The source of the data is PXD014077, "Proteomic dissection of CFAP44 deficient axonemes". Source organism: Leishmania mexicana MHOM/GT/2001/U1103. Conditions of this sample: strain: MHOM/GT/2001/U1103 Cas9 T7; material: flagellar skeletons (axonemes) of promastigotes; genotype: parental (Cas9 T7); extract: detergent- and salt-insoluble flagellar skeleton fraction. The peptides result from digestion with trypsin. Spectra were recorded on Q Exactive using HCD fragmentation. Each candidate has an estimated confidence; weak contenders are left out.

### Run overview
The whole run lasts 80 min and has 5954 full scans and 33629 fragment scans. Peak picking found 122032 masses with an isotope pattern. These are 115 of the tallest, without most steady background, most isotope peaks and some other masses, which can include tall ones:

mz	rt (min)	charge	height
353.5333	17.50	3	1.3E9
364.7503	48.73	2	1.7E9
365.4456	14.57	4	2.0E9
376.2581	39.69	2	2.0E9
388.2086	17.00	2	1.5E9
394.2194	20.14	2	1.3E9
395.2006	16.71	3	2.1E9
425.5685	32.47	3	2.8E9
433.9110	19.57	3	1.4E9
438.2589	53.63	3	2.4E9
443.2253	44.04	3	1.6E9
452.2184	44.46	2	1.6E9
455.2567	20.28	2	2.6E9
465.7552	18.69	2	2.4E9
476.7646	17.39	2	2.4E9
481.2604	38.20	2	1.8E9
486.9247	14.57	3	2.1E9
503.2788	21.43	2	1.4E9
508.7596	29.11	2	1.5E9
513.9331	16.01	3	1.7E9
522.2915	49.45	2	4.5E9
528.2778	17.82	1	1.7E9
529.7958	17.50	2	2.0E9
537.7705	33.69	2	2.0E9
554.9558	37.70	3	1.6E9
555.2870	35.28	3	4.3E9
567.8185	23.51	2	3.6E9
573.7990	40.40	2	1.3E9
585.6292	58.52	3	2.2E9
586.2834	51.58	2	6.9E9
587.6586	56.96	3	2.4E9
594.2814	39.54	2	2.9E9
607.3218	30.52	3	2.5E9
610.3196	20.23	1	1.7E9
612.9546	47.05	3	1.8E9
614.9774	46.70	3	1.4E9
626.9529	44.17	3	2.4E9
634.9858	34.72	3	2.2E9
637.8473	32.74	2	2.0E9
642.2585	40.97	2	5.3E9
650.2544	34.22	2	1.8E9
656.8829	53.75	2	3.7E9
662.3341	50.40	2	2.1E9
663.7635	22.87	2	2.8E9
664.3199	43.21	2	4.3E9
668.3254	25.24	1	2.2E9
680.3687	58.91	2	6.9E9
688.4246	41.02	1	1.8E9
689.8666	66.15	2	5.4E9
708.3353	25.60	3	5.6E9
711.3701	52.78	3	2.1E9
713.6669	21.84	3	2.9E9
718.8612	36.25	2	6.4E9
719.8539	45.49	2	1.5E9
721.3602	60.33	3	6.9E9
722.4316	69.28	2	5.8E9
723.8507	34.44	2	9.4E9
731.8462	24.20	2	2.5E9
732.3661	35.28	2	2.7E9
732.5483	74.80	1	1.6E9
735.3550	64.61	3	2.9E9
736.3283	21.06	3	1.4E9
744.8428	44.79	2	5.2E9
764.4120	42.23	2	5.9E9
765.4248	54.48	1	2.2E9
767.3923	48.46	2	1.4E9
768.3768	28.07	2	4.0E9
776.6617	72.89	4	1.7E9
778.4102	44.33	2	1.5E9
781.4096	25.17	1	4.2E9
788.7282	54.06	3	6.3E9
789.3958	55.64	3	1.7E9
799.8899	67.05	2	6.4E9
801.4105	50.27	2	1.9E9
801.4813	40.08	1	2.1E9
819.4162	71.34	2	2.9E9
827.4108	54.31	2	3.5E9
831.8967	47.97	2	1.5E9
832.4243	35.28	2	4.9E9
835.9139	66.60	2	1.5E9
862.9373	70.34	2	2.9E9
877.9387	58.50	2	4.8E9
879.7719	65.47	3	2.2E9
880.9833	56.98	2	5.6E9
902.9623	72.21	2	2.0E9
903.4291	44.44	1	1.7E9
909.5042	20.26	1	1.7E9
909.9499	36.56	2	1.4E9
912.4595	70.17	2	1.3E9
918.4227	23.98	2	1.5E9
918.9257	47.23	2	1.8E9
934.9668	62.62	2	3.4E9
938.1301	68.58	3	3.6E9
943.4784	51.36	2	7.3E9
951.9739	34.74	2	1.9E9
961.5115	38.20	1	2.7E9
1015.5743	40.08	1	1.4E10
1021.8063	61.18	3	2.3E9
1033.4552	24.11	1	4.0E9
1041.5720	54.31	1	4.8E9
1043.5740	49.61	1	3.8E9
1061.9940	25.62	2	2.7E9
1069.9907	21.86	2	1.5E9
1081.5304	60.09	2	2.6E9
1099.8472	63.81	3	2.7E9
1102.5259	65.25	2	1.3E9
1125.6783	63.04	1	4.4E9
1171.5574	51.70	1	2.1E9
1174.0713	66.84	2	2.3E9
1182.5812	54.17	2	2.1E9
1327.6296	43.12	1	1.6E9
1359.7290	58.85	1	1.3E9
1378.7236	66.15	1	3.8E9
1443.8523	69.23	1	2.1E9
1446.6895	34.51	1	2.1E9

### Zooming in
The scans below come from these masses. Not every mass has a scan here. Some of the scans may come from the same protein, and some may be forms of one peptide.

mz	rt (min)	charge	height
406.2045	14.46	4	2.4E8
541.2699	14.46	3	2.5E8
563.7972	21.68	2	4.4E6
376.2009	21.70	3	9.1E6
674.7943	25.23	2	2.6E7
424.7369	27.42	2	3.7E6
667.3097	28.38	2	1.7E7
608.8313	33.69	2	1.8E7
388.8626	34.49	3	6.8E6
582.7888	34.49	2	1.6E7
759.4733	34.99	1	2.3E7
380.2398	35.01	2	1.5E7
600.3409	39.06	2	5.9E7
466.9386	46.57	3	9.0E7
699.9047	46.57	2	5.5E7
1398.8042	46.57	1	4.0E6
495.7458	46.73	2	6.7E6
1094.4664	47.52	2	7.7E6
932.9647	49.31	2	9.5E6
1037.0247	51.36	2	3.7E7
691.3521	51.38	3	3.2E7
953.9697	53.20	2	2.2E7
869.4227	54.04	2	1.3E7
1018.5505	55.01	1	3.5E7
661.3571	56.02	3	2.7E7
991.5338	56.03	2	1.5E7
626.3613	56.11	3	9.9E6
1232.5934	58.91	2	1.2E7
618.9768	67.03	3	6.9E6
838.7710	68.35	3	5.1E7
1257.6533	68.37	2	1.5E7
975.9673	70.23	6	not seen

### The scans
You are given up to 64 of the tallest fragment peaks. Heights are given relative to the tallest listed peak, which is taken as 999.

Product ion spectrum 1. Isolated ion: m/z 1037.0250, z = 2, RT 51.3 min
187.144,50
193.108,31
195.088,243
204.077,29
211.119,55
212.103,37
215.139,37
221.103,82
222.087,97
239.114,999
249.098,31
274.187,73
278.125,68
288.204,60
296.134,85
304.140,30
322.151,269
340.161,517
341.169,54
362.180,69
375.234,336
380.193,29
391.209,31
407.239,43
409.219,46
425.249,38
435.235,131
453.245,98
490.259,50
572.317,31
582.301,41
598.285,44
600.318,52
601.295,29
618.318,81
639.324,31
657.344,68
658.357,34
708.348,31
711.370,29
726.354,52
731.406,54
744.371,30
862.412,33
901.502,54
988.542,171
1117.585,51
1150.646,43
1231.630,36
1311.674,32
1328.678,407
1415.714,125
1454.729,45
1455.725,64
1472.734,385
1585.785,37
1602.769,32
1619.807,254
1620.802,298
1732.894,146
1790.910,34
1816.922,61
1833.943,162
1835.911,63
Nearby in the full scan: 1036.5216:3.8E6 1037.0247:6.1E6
Sequence: THTLFGSPNESGLIQDTVR selected as M+1 (prob. 0.99)
Protein: MORN repeat-containing protein 3 (LMXM_31_0420, E9B2G3)
Fragment annotation:
y2	274.187
y3	375.234
y4	490.259
y5	618.318
y6	731.406
y8	901.502
y9	988.542
y10	1117.585
y11	1231.630
y12	1328.678
y13	1415.714
y14	1472.734
y15	1619.807
y16	1732.894
y17	1833.943
b2	239.114
b3	340.161
b4	453.245
b5	600.318
b7	744.371
b14	1454.729
y5-NH3	601.295
y15-NH3	1602.769
y17-NH3	1816.922
b2-H2O	221.103
b3-H2O	322.151
b4-H2O	435.235
b5-H2O	582.301
b6-H2O	639.324
b7-H2O	726.354
a2	211.119
a4	425.249
a5	572.317
internal TL-CO	187.144
internal PN	212.103
internal TL	215.139
internal PNESGL	598.285
b14 isotope	1455.725
y15 isotope	1620.802

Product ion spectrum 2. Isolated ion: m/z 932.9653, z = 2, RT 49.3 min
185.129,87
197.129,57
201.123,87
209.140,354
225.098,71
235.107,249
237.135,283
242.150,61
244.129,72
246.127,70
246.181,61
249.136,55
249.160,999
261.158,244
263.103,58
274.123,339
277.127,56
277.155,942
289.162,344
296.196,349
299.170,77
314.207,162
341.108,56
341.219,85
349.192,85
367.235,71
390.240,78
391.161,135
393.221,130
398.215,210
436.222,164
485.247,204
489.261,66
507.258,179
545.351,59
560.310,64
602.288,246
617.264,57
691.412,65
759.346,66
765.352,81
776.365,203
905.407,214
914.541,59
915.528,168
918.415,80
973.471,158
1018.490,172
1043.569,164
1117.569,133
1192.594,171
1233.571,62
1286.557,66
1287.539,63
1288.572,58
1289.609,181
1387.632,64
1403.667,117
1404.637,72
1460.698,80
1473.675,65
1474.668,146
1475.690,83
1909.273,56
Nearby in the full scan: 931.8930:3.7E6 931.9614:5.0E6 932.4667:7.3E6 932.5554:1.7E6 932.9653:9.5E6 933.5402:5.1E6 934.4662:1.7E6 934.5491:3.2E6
Sequence: LYLAN[+0.9840]GDVIEGSFSHNK (prob. 0.50) or LYLANGDVIEGSFSHNK selected as M+1 (prob. 0.40)
The extra dalton could be deamidation or an isotope peak.
Protein: MORN repeat-containing protein 3 (LMXM_31_0420, E9B2G3)
Fragment annotation for the first candidate:
y2	261.158
y3	398.215
y4	485.247
y7	776.365
y8	905.407
y9	1018.490
y10	1117.569
y12	1289.609
y13	1404.637
y14	1475.690
b2	277.155
b3	390.240
y2-NH3	244.129
y7-NH3	759.346
y13-NH3	1387.632
a2	249.160
internal LA	185.129
internal SH	225.098
internal SF	235.107

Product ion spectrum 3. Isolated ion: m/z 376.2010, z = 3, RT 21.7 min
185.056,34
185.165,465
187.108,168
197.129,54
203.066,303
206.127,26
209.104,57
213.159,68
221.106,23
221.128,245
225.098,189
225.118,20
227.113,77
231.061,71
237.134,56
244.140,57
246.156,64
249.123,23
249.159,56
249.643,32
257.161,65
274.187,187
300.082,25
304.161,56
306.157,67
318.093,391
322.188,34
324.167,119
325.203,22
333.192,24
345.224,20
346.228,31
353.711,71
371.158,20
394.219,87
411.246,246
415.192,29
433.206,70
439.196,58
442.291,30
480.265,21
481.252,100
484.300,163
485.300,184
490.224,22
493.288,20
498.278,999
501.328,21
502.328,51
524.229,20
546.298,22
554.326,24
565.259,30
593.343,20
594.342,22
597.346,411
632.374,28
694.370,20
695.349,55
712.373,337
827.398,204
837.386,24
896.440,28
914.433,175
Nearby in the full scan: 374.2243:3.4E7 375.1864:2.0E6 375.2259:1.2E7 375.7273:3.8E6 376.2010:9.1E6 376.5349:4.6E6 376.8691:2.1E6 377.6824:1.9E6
Sequence: LVSDDVSHVR (prob. 0.99)
Protein: Serine/threonine protein phosphatase 2A regulatory subunit (LMXM_20_0660, E9AUK9)
Fragment annotation:
y2	274.187
y3	411.246
y3^2+	206.127
y4	498.278
y4^2+	249.643
y5	597.346
y6	712.373
y7	827.398
y8	914.433
b2	213.159
y2-NH3	257.161
y3-NH3	394.219
y4-H2O	480.265
y4-NH3	481.252
y6-NH3	695.349
a2	185.165
internal SD-H2O	185.056
internal VS	187.108
internal SD	203.066
internal SH	225.098
internal DD	231.061
internal HV	237.134
internal SDD-H2O	300.082
internal VSH-H2O	306.157
internal SDD	318.093
internal VSH	324.167
internal DVSH	439.196

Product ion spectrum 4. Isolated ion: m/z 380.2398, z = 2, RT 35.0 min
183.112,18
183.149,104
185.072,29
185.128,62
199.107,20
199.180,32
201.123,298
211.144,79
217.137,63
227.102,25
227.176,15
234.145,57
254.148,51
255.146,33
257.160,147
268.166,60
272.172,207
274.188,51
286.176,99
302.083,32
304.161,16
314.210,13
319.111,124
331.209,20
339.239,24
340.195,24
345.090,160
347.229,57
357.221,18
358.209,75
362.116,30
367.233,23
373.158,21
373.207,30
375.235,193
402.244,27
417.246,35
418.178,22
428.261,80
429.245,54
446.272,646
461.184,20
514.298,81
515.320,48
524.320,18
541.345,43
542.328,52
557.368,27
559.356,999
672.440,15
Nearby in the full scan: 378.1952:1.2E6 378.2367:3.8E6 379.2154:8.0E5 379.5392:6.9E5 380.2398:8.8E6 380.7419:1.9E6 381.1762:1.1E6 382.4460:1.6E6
Sequence: SIIASIR (prob. 0.95)
Protein: Uncharacterized protein (LMXM_08_29_0870, E9ALY7)
Fragment annotation:
y3	375.235
y4	446.272
y5	559.356
y6	672.440
b2	201.123
b3	314.210
y3-H2O	357.221
y3-NH3	358.209
y4-H2O	428.261
y4-NH3	429.245
y5-H2O	541.345
y5-NH3	542.328
b2-H2O	183.112
b4-H2O	367.233
internal IA	185.128
internal II-CO	199.180
internal II	227.176

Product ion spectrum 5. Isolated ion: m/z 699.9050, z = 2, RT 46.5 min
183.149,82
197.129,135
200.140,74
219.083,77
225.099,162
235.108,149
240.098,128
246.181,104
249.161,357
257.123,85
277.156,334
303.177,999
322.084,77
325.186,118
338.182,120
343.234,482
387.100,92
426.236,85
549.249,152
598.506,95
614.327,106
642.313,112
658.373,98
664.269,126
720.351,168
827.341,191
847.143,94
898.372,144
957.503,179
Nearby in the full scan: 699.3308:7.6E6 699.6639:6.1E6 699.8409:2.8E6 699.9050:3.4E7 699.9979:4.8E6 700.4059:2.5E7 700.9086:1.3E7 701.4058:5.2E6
Sequence: LYLSHITEVPVK (prob. 0.90)
Protein: MORN repeat-containing protein 3 (LMXM_31_0420, E9B2G3)
Fragment annotation:
y2	246.181
y3	343.234
b2	277.156
b5	614.327
b8	957.503
a2	249.161
internal LSH	338.182

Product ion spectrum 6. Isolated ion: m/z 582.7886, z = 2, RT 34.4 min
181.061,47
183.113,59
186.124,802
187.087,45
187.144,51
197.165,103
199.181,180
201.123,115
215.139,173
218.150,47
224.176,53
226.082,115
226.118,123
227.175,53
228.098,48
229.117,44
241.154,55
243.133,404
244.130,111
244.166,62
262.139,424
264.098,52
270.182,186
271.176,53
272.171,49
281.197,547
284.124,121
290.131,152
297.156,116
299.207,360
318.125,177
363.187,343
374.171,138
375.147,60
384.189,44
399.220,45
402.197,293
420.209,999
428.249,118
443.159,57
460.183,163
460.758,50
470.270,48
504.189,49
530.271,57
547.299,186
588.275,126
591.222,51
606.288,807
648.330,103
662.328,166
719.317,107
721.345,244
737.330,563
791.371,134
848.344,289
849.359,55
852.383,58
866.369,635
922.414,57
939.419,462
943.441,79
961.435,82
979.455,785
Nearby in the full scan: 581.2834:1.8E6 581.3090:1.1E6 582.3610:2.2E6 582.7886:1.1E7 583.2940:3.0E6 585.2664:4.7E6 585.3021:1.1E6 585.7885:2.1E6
Sequence: GKLEMWGTDK (prob. 0.99)
Protein: MORN repeat-containing protein 3 (LMXM_31_0420, E9B2G3)
Fragment annotation:
y2	262.139
y3	363.187
y4	420.209
y5	606.288
y6	737.330
y7	866.369
y8	979.455
b2	186.124
b3	299.207
b4	428.249
y2-H2O	244.130
y4-H2O	402.197
y5-H2O	588.275
y6-H2O	719.317
y8-H2O	961.435
b3-H2O	281.197
internal LE-CO	215.139
internal LE	243.133
internal MW-CO	290.131
internal MW	318.125
internal LEM	374.171
internal MWG	375.147
internal WGTD	460.183
internal EMWG	504.189

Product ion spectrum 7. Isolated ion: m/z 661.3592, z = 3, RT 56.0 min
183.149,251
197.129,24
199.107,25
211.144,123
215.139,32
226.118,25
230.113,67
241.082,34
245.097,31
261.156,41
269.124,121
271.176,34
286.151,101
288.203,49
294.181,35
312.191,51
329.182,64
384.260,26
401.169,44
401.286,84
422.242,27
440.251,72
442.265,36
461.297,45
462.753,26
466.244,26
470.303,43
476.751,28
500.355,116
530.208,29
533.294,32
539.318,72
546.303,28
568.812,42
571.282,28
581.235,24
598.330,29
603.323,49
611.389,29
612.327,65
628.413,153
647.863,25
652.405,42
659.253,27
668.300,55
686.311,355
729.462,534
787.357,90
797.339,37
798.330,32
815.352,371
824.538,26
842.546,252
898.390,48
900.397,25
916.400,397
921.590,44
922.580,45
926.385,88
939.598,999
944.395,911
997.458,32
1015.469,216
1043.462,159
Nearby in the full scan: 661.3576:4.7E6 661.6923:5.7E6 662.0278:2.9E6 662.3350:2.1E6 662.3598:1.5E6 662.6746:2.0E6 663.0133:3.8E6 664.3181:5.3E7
Sequence: ERPTSDEEVPLTQVLIR (prob. 0.99)
Protein: MORN repeat-containing protein 3 (LMXM_31_0420, E9B2G3)
Fragment annotation:
y2	288.203
y3	401.286
y4	500.355
y5	628.413
y6	729.462
y7	842.546
y8	939.598
y8^2+	470.303
b2	286.151
b5	571.282
b6	686.311
b7	815.352
b8	944.395
b9	1043.462
y2-NH3	271.176
y3-NH3	384.260
y5-NH3	611.389
y7-H2O	824.538
y8-H2O	921.590
y8-NH3	922.580
y8-H2O^2+	461.297
b2-NH3	269.124
b4-H2O	466.244
b6-H2O	668.300
b7-H2O	797.339
b7-NH3	798.330
b8-H2O	926.385
a7	787.357
a8	916.400
a9	1015.469
internal PL-CO	183.149
internal VP	197.129
internal PT	199.107
internal PL	211.144
internal LT	215.139
internal TQ	230.113
internal PLT-H2O	294.181
internal PLT	312.191
internal TQV	329.182
internal PTSD	401.169
internal PLTQ	440.251
internal LTQV	442.265
internal PTSDE	530.208
internal PLTQV	539.318
internal PLTQVL	652.405
internal PTSDEE	659.253

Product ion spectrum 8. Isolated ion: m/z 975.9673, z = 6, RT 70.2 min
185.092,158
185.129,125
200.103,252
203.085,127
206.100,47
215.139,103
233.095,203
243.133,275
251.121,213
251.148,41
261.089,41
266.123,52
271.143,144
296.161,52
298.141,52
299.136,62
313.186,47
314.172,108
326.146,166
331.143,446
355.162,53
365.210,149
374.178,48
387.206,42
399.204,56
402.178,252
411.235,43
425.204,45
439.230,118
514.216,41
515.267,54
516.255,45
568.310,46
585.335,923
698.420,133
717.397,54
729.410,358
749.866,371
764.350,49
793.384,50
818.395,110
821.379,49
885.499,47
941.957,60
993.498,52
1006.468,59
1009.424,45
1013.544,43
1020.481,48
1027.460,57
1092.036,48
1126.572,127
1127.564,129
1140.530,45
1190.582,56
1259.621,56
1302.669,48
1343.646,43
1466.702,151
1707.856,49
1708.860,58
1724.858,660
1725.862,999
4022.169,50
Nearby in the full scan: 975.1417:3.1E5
Sequence: unknown

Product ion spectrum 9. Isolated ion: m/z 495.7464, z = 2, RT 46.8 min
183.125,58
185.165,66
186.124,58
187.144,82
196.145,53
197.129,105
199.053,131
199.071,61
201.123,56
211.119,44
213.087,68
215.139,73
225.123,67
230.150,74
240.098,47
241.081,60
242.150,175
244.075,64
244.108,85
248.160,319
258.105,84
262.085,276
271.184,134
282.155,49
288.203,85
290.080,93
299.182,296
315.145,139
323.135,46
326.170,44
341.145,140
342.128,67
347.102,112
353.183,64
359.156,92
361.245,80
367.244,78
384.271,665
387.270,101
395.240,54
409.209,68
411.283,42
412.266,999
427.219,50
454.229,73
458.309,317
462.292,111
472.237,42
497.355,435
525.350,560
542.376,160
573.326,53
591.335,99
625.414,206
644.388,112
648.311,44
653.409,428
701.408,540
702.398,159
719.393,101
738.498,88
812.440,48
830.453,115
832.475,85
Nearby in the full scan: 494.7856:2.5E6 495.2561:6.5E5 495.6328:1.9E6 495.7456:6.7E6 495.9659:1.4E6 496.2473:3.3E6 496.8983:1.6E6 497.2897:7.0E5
Sequence: C[+57.0215]EGWAVLR (prob. 0.99)
Protein: MORN repeat-containing protein 3 (LMXM_31_0420, E9B2G3)
Fragment annotation:
y2	288.203
y3	387.270
y4	458.309
y5	644.388
y6	701.408
y7	830.453
b2	290.080
b3	347.102
y7-H2O	812.440
a2	262.085
Probably mixed in: RAAILQLQETITK/3 at m/z 495.63, with y2 248.160, b3 299.182, y3 361.245, b4 412.266, y4 462.292, b5 525.350, y5 591.335, b6 653.409, y6 719.393, y7 832.475

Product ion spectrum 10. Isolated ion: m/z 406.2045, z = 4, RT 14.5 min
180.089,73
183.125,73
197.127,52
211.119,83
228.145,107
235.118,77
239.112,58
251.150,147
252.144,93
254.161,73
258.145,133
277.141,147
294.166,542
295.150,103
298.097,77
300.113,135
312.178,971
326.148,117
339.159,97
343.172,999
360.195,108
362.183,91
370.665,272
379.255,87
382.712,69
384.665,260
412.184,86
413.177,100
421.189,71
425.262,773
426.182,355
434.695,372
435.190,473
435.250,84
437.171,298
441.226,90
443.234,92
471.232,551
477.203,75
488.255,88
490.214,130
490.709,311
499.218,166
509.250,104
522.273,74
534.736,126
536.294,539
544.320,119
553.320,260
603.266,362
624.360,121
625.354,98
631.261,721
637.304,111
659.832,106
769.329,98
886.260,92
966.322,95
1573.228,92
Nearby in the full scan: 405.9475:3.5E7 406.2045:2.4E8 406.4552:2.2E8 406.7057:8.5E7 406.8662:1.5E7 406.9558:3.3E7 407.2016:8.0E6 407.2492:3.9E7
Sequence: RADQC[+57.0215]HTQAQLHR selected as M+1 (prob. 0.90)
Protein: MORN repeat-containing protein 3 (LMXM_31_0420, E9B2G3)
Fragment annotation:
y2	312.178
y3	425.262
y4	553.320
y5	624.360
b2	228.145
b3	343.172
b4	471.232
b5	631.261
b6^2+	384.665
b7^2+	435.190
b8^2+	499.218
b9^2+	534.736
y2-H2O	294.166
y2-NH3	295.150
y4-NH3	536.294
b2-NH3	211.119
b3-NH3	326.148
b7-H2O^2+	426.182
b8-H2O^2+	490.214
b8-NH3^2+	490.709
a4	443.234
a5	603.266
internal HT	239.112
internal LH	251.150
internal C[+57.0215]H	298.097

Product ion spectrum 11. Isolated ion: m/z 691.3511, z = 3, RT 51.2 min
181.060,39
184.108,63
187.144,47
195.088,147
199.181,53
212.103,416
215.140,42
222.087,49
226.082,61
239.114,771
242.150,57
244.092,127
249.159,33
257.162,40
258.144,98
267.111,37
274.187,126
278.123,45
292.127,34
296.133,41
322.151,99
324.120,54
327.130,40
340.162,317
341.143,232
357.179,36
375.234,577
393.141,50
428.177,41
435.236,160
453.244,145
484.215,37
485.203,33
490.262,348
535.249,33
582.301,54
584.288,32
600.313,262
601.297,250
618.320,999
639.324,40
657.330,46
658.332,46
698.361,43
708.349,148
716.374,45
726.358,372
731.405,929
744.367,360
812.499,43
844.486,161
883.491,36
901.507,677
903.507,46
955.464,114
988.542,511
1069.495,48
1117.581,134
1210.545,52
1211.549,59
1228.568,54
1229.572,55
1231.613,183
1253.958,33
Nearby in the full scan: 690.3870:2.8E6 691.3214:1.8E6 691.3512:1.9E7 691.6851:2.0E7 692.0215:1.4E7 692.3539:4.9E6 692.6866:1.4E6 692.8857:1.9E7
Sequence: THTLFGSPNESGLIQDTVR (prob. 0.99)
Protein: MORN repeat-containing protein 3 (LMXM_31_0420, E9B2G3)
Fragment annotation:
y2	274.187
y3	375.234
y4	490.262
y5	618.320
y6	731.405
y7	844.486
y8	901.507
y9	988.542
y10	1117.581
y11	1231.613
b2	239.114
b3	340.162
b4	453.244
b5	600.313
b6	657.330
b7	744.367
b9	955.464
b12	1228.568
y2-NH3	257.162
y5-NH3	601.297
y8-H2O	883.491
b3-H2O	322.151
b4-H2O	435.236
b5-H2O	582.301
b6-H2O	639.324
b7-H2O	726.358
b12-H2O	1210.545
a7	716.374
internal PN-CO	184.108
internal TL-CO	187.144
internal PN	212.103
internal TL	215.140
internal NE-H2O	226.082
internal IQ	242.150
internal NE	244.092
internal SGL	258.144
internal FGS	292.127
internal PNE	341.143
internal IQD	357.179
internal SPNE	428.177
b12-H2O isotope	1211.549
b12 isotope	1229.572

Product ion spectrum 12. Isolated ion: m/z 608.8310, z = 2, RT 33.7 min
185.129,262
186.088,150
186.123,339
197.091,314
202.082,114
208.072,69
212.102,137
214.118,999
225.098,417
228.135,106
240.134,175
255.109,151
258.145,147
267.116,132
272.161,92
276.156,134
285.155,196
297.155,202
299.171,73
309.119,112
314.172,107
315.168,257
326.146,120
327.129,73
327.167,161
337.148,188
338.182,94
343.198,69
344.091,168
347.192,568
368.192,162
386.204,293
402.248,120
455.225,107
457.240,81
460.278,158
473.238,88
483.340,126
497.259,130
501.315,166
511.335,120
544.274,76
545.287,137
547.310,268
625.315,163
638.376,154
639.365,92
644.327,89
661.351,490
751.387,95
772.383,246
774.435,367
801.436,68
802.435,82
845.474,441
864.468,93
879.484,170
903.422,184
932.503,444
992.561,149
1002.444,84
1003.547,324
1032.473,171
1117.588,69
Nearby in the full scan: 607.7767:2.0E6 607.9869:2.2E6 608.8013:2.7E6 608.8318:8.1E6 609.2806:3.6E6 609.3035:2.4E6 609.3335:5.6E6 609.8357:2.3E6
Sequence: VNASAINSIAEK (prob. 0.99)
Protein: Uncharacterized protein (LMXM_08_29_0870, E9ALY7)
Fragment annotation:
y2	276.156
y3	347.192
y4	460.278
y5	547.310
y6	661.351
y7	774.435
y8	845.474
y9	932.503
y10	1003.547
y11	1117.588
b2	214.118
b3	285.155
y2-H2O	258.145
y6-NH3	644.327
b2-NH3	197.091
a2	186.123
internal AI	185.129
internal NA	186.088
internal NS	202.082
internal IN	228.135
internal SAI	272.161
internal INS-H2O	297.155
internal AIN	299.171
internal IAE	314.172
internal INS	315.168
internal ASAI	343.198
internal SAIN	386.204

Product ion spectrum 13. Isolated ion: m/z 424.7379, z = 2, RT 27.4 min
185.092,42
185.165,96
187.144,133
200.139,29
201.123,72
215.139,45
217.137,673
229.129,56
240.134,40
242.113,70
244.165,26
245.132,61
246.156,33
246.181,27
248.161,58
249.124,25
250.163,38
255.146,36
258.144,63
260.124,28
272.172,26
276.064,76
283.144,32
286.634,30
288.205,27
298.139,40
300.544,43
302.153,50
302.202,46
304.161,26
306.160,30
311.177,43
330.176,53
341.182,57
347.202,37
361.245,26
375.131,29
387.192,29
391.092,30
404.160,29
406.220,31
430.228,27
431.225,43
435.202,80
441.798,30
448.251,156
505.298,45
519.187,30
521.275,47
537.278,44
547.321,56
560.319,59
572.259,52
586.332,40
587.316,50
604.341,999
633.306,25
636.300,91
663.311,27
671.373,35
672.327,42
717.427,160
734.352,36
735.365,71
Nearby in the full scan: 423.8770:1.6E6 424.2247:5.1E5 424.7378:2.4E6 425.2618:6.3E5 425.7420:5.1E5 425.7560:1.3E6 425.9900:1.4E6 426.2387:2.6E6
Sequence: MIGVTTAR (prob. 0.99)
Protein: Uncharacterized protein (LMXM_08_29_0870, E9ALY7)
Fragment annotation:
y2	246.156
y3	347.202
y4	448.251
y5	547.321
y6	604.341
y7	717.427
b2	245.132
b3	302.153
y2-NH3	229.129
y3-NH3	330.176
y4-NH3	431.225
y6-H2O	586.332
y6-NH3	587.316
a2	217.137
internal VT	201.123
internal GVT-H2O	240.134
internal GVT	258.144
Probably mixed in: LVDC[+57.0215]LTK/2 at m/z 424.73, with y2 248.161, y3 361.245, y4 521.275, y5 636.300, y6 735.365

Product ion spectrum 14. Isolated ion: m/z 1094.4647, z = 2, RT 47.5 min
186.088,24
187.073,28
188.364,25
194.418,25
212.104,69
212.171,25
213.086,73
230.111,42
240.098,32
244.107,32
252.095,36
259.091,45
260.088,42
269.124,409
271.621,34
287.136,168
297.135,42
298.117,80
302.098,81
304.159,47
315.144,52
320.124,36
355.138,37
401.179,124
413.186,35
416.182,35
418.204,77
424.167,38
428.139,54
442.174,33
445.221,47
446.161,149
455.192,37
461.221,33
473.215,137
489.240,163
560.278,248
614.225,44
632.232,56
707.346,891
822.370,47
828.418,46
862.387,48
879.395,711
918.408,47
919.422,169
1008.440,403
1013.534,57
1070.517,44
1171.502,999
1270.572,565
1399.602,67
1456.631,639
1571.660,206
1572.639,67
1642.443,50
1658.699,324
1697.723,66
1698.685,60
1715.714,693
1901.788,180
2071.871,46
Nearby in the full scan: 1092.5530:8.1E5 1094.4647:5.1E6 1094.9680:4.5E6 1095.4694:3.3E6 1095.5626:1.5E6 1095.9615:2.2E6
Sequence: GTQWGSDGEVYEGDFAANER (prob. 0.99)
Protein: MORN repeat-containing protein 3 (LMXM_31_0420, E9B2G3)
Fragment annotation:
y2	304.159
y3	418.204
y4	489.240
y5	560.278
y6	707.346
y7	822.370
y8	879.395
y9	1008.440
y10	1171.502
y11	1270.572
y12	1399.602
y13	1456.631
y14	1571.660
y15	1658.699
y16	1715.714
y17	1901.788
b3	287.136
b4	473.215
y3-NH3	401.179
y16-H2O	1697.723
y16-NH3	1698.685
b3-H2O	269.124
a4	445.221
internal AN	186.088
internal GE	187.073
internal TQ-H2O	212.104
internal TQ	230.111
internal WG	244.107
internal GSD	260.088
internal DGE	302.098
internal QW	315.144
internal GDF	320.124

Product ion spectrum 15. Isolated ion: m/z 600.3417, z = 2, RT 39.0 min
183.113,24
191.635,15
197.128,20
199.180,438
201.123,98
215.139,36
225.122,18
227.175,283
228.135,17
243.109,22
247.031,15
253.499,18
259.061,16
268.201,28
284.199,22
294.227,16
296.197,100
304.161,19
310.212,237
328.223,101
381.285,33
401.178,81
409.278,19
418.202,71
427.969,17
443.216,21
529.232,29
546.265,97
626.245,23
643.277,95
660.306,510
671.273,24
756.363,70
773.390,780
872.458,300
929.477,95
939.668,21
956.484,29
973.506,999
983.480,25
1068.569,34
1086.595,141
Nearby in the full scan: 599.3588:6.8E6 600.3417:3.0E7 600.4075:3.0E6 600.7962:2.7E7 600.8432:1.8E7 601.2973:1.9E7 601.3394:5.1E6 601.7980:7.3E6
Sequence: ILTVLNQNER (prob. 0.99)
Protein: Putative 60S ribosomal protein L35 (LMXM_26_2330, E9AYL4)
Fragment annotation:
y2	304.161
y3	418.202
y4	546.265
y5	660.306
y6	773.390
y7	872.458
y8	973.506
y9	1086.595
b2	227.175
b3	328.223
y3-NH3	401.178
y4-NH3	529.232
y5-NH3	643.277
y6-NH3	756.363
y8-NH3	956.484
y9-H2O	1068.569
b3-H2O	310.212
b4-H2O	409.278
a2	199.180
internal TV-H2O	183.113
internal LT-H2O	197.128
internal TV	201.123
internal LT	215.139
internal LN	228.135
internal NQ	243.109

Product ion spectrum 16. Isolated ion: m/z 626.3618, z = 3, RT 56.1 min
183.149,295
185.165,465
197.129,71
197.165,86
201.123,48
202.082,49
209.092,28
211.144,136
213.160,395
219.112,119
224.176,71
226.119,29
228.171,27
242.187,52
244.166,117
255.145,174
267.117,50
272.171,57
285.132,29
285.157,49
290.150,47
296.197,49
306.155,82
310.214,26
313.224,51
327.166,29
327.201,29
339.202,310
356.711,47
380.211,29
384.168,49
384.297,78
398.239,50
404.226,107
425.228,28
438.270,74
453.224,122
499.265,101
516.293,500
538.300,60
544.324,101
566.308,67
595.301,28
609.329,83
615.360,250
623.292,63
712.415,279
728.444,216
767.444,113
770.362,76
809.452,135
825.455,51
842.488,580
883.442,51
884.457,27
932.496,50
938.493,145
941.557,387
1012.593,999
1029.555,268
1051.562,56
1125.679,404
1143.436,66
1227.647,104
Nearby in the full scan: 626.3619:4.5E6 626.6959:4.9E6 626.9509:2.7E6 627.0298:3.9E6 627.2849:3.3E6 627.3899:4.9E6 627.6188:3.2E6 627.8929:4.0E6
Sequence: VIVPIQPTPGYPAHFIK (prob. 0.99)
Protein: Uncharacterized protein (LMXM_03_0220, E9AJQ7)
Fragment annotation:
y4	544.324
y5	615.360
y6	712.415
y6^2+	356.711
y8	932.496
y9	1029.555
y11	1227.647
b2	213.160
b15^2+	809.452
y2-H2O	242.187
a2	185.165
internal PAH	306.155
internal IVP	310.214
internal QPT	327.166
internal PIQ	339.202
internal VPIQ	438.270
internal PAHF	453.224
internal PAHFI	566.308
internal PGYPAH	623.292

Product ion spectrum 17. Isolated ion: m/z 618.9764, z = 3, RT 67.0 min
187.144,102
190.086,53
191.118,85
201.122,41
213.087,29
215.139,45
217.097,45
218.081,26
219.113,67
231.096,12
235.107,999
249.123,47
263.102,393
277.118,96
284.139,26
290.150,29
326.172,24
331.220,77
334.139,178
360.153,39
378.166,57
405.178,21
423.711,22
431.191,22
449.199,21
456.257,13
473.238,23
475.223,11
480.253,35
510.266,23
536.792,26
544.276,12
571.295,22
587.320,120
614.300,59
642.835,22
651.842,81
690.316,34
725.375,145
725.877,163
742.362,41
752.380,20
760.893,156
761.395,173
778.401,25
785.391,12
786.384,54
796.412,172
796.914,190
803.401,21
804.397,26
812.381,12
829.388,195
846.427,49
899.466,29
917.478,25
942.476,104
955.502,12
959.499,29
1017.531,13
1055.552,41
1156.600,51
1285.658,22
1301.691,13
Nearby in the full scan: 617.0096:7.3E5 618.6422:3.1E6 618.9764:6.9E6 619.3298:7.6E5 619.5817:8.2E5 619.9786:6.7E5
Sequence: DFAAFETLLSQGNERR selected as M+1 (prob. 0.99)
Protein: MORN repeat-containing protein 3 (LMXM_31_0420, E9B2G3)
Fragment annotation:
y2	331.220
y7^2+	423.711
y8	959.499
y8^2+	480.253
y9^2+	536.792
y10^2+	587.320
y11^2+	651.842
y12^2+	725.375
y13^2+	760.893
y14^2+	796.412
b2	263.102
b3	334.139
b4	405.178
y5-NH3	614.300
y6-NH3	742.362
y7-NH3	829.388
y8-NH3	942.476
y9-NH3	1055.552
y10-NH3	1156.600
y11-NH3	1285.658
y11-H2O^2+	642.835
y13-NH3^2+	752.380
a2	235.107
internal TL-CO	187.144
internal FA-CO	191.118
internal LS	201.122
internal ET-H2O	213.087
internal TL	215.139
internal FA	219.113
internal ET	231.096
internal FE-CO	249.123
internal FE	277.118
internal FAA	290.150
internal FET-H2O	360.153
internal FET	378.166
internal AFET	449.199
y12^2+ isotope	725.877
y13^2+ isotope	761.395
y14^2+ isotope	796.914

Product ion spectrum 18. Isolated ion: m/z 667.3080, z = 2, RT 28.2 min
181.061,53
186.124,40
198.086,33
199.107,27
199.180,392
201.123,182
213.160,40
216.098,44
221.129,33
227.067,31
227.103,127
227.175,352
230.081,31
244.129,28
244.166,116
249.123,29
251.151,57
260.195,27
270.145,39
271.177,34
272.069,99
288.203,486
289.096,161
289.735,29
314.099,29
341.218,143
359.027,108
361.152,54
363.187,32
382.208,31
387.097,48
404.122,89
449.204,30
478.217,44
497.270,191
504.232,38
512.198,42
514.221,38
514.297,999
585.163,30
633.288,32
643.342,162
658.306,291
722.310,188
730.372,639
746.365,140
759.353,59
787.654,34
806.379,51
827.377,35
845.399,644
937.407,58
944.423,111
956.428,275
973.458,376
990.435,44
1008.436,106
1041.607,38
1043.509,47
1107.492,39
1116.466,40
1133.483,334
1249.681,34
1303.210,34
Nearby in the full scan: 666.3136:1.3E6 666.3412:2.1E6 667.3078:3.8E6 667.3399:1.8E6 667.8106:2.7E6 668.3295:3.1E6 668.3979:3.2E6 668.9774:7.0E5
Sequence: SLC[+57.0215]QDSEPEIR (prob. 0.99)
Protein: Serine/threonine protein phosphatase 2A regulatory subunit (LMXM_20_0660, E9AUK9)
Fragment annotation:
y2	288.203
y4	514.297
y5	643.342
y6	730.372
y7	845.399
y8	973.458
y9	1133.483
b2	201.123
b3	361.152
y2-NH3	271.177
y4-NH3	497.270
y8-NH3	956.428
y9-NH3	1116.466
p-H2O^2+	658.306
internal EP-CO	199.107
internal EP	227.103
internal C[+57.0215]Q	289.096
internal C[+57.0215]QD	404.122

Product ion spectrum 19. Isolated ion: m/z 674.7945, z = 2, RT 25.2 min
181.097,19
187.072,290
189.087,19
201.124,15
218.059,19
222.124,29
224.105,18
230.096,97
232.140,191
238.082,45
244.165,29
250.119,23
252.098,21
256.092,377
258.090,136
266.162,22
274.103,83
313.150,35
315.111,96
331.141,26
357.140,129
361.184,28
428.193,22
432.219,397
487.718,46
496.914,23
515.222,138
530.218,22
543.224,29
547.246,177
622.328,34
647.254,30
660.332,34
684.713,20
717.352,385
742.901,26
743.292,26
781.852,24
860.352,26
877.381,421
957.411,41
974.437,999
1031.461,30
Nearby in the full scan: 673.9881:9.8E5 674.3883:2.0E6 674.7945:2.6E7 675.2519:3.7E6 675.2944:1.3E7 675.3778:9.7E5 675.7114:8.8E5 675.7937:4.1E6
Sequence: DASTPC[+57.0215]GLDAEGR (prob. 0.99)
Protein: MORN repeat-containing protein 3 (LMXM_31_0420, E9B2G3)
Fragment annotation:
y2	232.140
y3	361.184
y4	432.219
y5	547.246
y6	660.332
y7	717.352
y8	877.381
y9	974.437
y9^2+	487.718
b2	187.072
b3	274.103
y5-NH3	530.218
y8-NH3	860.352
y9-NH3	957.411
b3-H2O	256.092
b4-H2O	357.140
internal ST	189.087
internal C[+57.0215]G	218.059
internal PC[+57.0215]-CO	230.096
internal PC[+57.0215]	258.090
internal PC[+57.0215]G	315.111
internal C[+57.0215]GL	331.141
internal PC[+57.0215]GL	428.193
internal PC[+57.0215]GLD	543.224

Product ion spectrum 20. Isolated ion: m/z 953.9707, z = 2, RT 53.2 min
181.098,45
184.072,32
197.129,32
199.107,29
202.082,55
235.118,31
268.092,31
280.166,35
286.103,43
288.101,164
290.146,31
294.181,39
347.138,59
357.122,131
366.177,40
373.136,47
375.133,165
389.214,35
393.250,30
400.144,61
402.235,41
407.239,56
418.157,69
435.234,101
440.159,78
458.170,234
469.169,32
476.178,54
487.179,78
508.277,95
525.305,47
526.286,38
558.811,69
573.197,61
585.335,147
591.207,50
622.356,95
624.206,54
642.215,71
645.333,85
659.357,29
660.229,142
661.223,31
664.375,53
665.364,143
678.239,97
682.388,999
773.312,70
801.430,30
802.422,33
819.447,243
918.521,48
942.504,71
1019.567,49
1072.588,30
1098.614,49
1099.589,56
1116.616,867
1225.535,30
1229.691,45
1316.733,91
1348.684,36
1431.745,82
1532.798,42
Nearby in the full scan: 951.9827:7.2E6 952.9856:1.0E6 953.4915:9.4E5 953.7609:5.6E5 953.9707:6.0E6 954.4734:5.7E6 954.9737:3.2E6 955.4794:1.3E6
Sequence: [+42.0106]-MNSTDSLPTVHPPVVDR (prob. 0.99)
Protein: MORN repeat-containing protein 3 (LMXM_31_0420, E9B2G3)
Fragment annotation:
y2	290.146
y3	389.214
y5	585.335
y6	682.388
y7	819.447
y8	918.521
y9	1019.567
y10	1116.616
y10^2+	558.811
y11	1229.691
y12	1316.733
y13	1431.745
y14	1532.798
b2	288.101
b3	375.133
b4	476.178
b5	591.207
b6	678.239
y6-H2O	664.375
y6-NH3	665.364
y7-H2O	801.430
y7-NH3	802.422
y10-H2O	1098.614
y10-NH3	1099.589
b3-H2O	357.122
b4-H2O	458.170
b5-H2O	573.197
b6-H2O	660.229
b7-H2O	773.312
a3	347.138
internal PT-H2O	181.098
internal NS-H2O	184.072
internal PV	197.129
internal PT	199.107
internal NS	202.082
internal HP	235.118
internal PPV	294.181
internal PPVV	393.250
internal NSTD	418.157
internal PTVH	435.234
internal PPVVD	508.277

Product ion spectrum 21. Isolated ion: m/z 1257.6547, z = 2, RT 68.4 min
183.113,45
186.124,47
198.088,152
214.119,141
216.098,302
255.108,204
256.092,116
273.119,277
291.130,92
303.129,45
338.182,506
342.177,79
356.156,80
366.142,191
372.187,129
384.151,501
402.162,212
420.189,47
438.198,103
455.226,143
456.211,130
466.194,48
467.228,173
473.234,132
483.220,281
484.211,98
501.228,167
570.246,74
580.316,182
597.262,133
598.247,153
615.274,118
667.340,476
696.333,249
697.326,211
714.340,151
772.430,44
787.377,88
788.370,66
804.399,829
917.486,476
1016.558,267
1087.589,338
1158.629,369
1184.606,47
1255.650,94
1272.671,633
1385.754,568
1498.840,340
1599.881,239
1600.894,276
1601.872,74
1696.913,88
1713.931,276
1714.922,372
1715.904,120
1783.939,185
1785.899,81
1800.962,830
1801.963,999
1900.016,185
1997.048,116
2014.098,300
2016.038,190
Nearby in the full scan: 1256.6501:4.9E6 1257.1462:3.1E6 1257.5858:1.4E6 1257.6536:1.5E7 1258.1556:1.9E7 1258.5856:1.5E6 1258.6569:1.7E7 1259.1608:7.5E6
Sequence: EGSQVNVSNTLLNAAVIHSLEYR (prob. 0.99)
Protein: MORN repeat-containing protein 3 (LMXM_31_0420, E9B2G3)
Fragment annotation:
y2	338.182
y3	467.228
y4	580.316
y5	667.340
y6	804.399
y7	917.486
y8	1016.558
y9	1087.589
y10	1158.629
y11	1272.671
y12	1385.754
y13	1498.840
y14	1599.881
y15	1713.931
y16	1800.962
y17	1900.016
b4	402.162
b5	501.228
b6	615.274
b7	714.340
y6-NH3	787.377
y11-NH3	1255.650
y15-NH3	1696.913
y16-NH3	1783.939
y18-NH3	1997.048
y22-NH3^2+	1184.606
b3-H2O	256.092
b4-H2O	384.151
b5-H2O	483.220
b6-H2O	597.262
b6-NH3	598.247
b7-H2O	696.333
a5	473.234
internal VN-CO	186.124
internal SQ-H2O	198.088
internal VN	214.119
internal SQ	216.098
internal GSQ-H2O	255.108
internal GSQ	273.119
internal SNT	303.129
internal QVN	342.177
internal GSQV	372.187
y14 isotope	1600.894
y15 isotope	1714.922
y16 isotope	1801.963

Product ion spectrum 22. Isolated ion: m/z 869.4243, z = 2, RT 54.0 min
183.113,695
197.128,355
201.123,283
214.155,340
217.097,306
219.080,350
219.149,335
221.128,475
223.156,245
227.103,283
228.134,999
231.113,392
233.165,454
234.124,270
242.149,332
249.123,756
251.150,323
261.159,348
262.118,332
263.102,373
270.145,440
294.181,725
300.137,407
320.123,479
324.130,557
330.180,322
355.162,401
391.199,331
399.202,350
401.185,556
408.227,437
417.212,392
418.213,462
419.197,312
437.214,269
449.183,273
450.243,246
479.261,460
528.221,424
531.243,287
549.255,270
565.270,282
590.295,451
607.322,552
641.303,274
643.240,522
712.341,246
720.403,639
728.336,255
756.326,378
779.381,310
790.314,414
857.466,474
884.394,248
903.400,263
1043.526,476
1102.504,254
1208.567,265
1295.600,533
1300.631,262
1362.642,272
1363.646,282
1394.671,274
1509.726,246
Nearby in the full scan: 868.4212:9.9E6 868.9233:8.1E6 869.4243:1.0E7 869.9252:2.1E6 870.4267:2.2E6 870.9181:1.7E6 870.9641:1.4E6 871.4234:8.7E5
Sequence: GAVFDGFGEHIQANFK selected as M+1 (prob. 0.99)
Protein: MORN repeat-containing protein 3 (LMXM_31_0420, E9B2G3)
Fragment annotation:
y2	294.181
y3	408.227
y4	479.261
y5	607.322
y6	720.403
y7	857.466
y9	1043.526
y12	1362.642
b3	228.134
y3-NH3	391.199
y5-NH3	590.295
internal GFG	262.118
internal FDG	320.123
internal GEH	324.130
internal GEHI	437.214
internal HIQA	450.243
y12 isotope	1363.646

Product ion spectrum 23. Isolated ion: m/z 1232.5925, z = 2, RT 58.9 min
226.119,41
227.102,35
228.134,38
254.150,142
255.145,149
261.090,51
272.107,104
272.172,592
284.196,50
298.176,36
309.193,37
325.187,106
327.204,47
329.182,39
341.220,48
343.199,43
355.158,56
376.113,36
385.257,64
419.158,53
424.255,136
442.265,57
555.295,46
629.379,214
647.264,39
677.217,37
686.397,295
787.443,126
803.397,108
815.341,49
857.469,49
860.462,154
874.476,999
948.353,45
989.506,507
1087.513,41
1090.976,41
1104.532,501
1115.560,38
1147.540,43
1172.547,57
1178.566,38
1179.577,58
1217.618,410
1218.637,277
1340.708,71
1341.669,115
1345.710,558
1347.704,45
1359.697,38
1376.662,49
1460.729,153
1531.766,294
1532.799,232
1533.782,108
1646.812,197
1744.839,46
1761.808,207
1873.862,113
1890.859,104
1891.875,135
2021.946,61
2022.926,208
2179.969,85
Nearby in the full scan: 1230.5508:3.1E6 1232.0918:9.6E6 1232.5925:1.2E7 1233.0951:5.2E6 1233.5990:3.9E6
Sequence: AVLGTMEDDADKIDDSTGPFIPR selected as M+1 (prob. 0.99)
Protein: MORN repeat-containing protein 3 (LMXM_31_0420, E9B2G3)
Fragment annotation:
y2	272.172
y3	385.257
y5	629.379
y6	686.397
y7	787.443
y8	874.476
y9	989.506
y10	1104.532
y11	1217.618
y12	1345.710
y13	1460.729
y14	1531.766
y15	1646.812
y16	1761.808
y17	1890.859
y18	2021.946
y20	2179.969
b3	284.196
b4	341.220
b5	442.265
y2-NH3	255.145
y10-NH3	1087.513
y17-NH3	1873.862
b5-H2O	424.255
b6-H2O	555.295
internal ME	261.090
internal GTME	419.158
y17 isotope	1891.875

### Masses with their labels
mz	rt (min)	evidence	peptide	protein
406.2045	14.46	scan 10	RADQC[+57.0215]HTQAQLHR selected as M+1	MORN repeat-containing protein 3 (E9B2G3)
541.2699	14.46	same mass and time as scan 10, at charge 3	RADQC[+57.0215]HTQAQLHR selected as M+1	MORN repeat-containing protein 3 (E9B2G3)
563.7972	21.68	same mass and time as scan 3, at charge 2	LVSDDVSHVR	Serine/threonine protein phosphatase 2A regulatory subunit (E9AUK9)
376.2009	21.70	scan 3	LVSDDVSHVR	Serine/threonine protein phosphatase 2A regulatory subunit (E9AUK9)
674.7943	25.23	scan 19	DASTPC[+57.0215]GLDAEGR	MORN repeat-containing protein 3 (E9B2G3)
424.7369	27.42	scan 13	MIGVTTAR	Uncharacterized protein (E9ALY7)
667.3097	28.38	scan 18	SLC[+57.0215]QDSEPEIR	Serine/threonine protein phosphatase 2A regulatory subunit (E9AUK9)
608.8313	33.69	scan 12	VNASAINSIAEK	Uncharacterized protein (E9ALY7)
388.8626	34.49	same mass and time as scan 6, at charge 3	GKLEMWGTDK	MORN repeat-containing protein 3 (E9B2G3)
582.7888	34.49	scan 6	GKLEMWGTDK	MORN repeat-containing protein 3 (E9B2G3)
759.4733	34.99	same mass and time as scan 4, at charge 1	SIIASIR	Uncharacterized protein (E9ALY7)
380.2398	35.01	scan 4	SIIASIR	Uncharacterized protein (E9ALY7)
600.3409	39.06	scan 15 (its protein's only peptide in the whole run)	ILTVLNQNER	Putative 60S ribosomal protein L35 (E9AYL4) (rests on one peptide)
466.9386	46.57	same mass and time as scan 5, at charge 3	LYLSHITEVPVK	MORN repeat-containing protein 3 (E9B2G3)
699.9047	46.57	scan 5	LYLSHITEVPVK	MORN repeat-containing protein 3 (E9B2G3)
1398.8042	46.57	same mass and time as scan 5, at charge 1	LYLSHITEVPVK	MORN repeat-containing protein 3 (E9B2G3)
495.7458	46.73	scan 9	C[+57.0215]EGWAVLR	MORN repeat-containing protein 3 (E9B2G3)
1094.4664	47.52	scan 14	GTQWGSDGEVYEGDFAANER	MORN repeat-containing protein 3 (E9B2G3)
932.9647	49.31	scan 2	LYLAN[+0.9840]GDVIEGSFSHNK (uncertain)	MORN repeat-containing protein 3 (E9B2G3)
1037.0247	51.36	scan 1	THTLFGSPNESGLIQDTVR selected as M+1	MORN repeat-containing protein 3 (E9B2G3)
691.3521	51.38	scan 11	THTLFGSPNESGLIQDTVR	MORN repeat-containing protein 3 (E9B2G3)
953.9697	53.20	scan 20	[+42.0106]-MNSTDSLPTVHPPVVDR	MORN repeat-containing protein 3 (E9B2G3)
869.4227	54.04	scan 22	GAVFDGFGEHIQANFK selected as M+1	MORN repeat-containing protein 3 (E9B2G3)
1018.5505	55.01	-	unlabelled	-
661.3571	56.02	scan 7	ERPTSDEEVPLTQVLIR	MORN repeat-containing protein 3 (E9B2G3)
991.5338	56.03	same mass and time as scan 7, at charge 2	ERPTSDEEVPLTQVLIR	MORN repeat-containing protein 3 (E9B2G3)
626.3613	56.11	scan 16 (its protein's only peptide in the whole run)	VIVPIQPTPGYPAHFIK	Uncharacterized protein (E9AJQ7) (rests on one peptide)
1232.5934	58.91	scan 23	AVLGTMEDDADKIDDSTGPFIPR selected as M+1	MORN repeat-containing protein 3 (E9B2G3)
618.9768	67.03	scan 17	DFAAFETLLSQGNERR selected as M+1	MORN repeat-containing protein 3 (E9B2G3)
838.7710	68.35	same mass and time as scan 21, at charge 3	EGSQVNVSNTLLNAAVIHSLEYR	MORN repeat-containing protein 3 (E9B2G3)
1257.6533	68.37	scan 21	EGSQVNVSNTLLNAAVIHSLEYR	MORN repeat-containing protein 3 (E9B2G3)
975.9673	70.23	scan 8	unlabelled	-

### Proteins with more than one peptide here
- Scans 1, 2, 5, 6, 7, 9, 10, 11, 14, 17, 19, 20, 21, 22 and 23: 14 peptides of MORN repeat-containing protein 3 (LMXM_31_0420, E9B2G3). These scans cover residues 1-17, 24-40, 105-123, 187-214, 272-294, 297-309, 421-430, 442-454, 476-491, 534-553, 559-583 and 623-645 of its 718 residues.
- Scans 3 and 18: 2 peptides of Serine/threonine protein phosphatase 2A regulatory subunit (LMXM_20_0660, E9AUK9). These scans cover residues 302-312 and 342-351 of its 599 residues.
- Scans 4, 12 and 13: 3 peptides of Uncharacterized protein (LMXM_08_29_0870, E9ALY7). These scans cover residues 32-39, 41-52 and 350-356 of its 491 residues.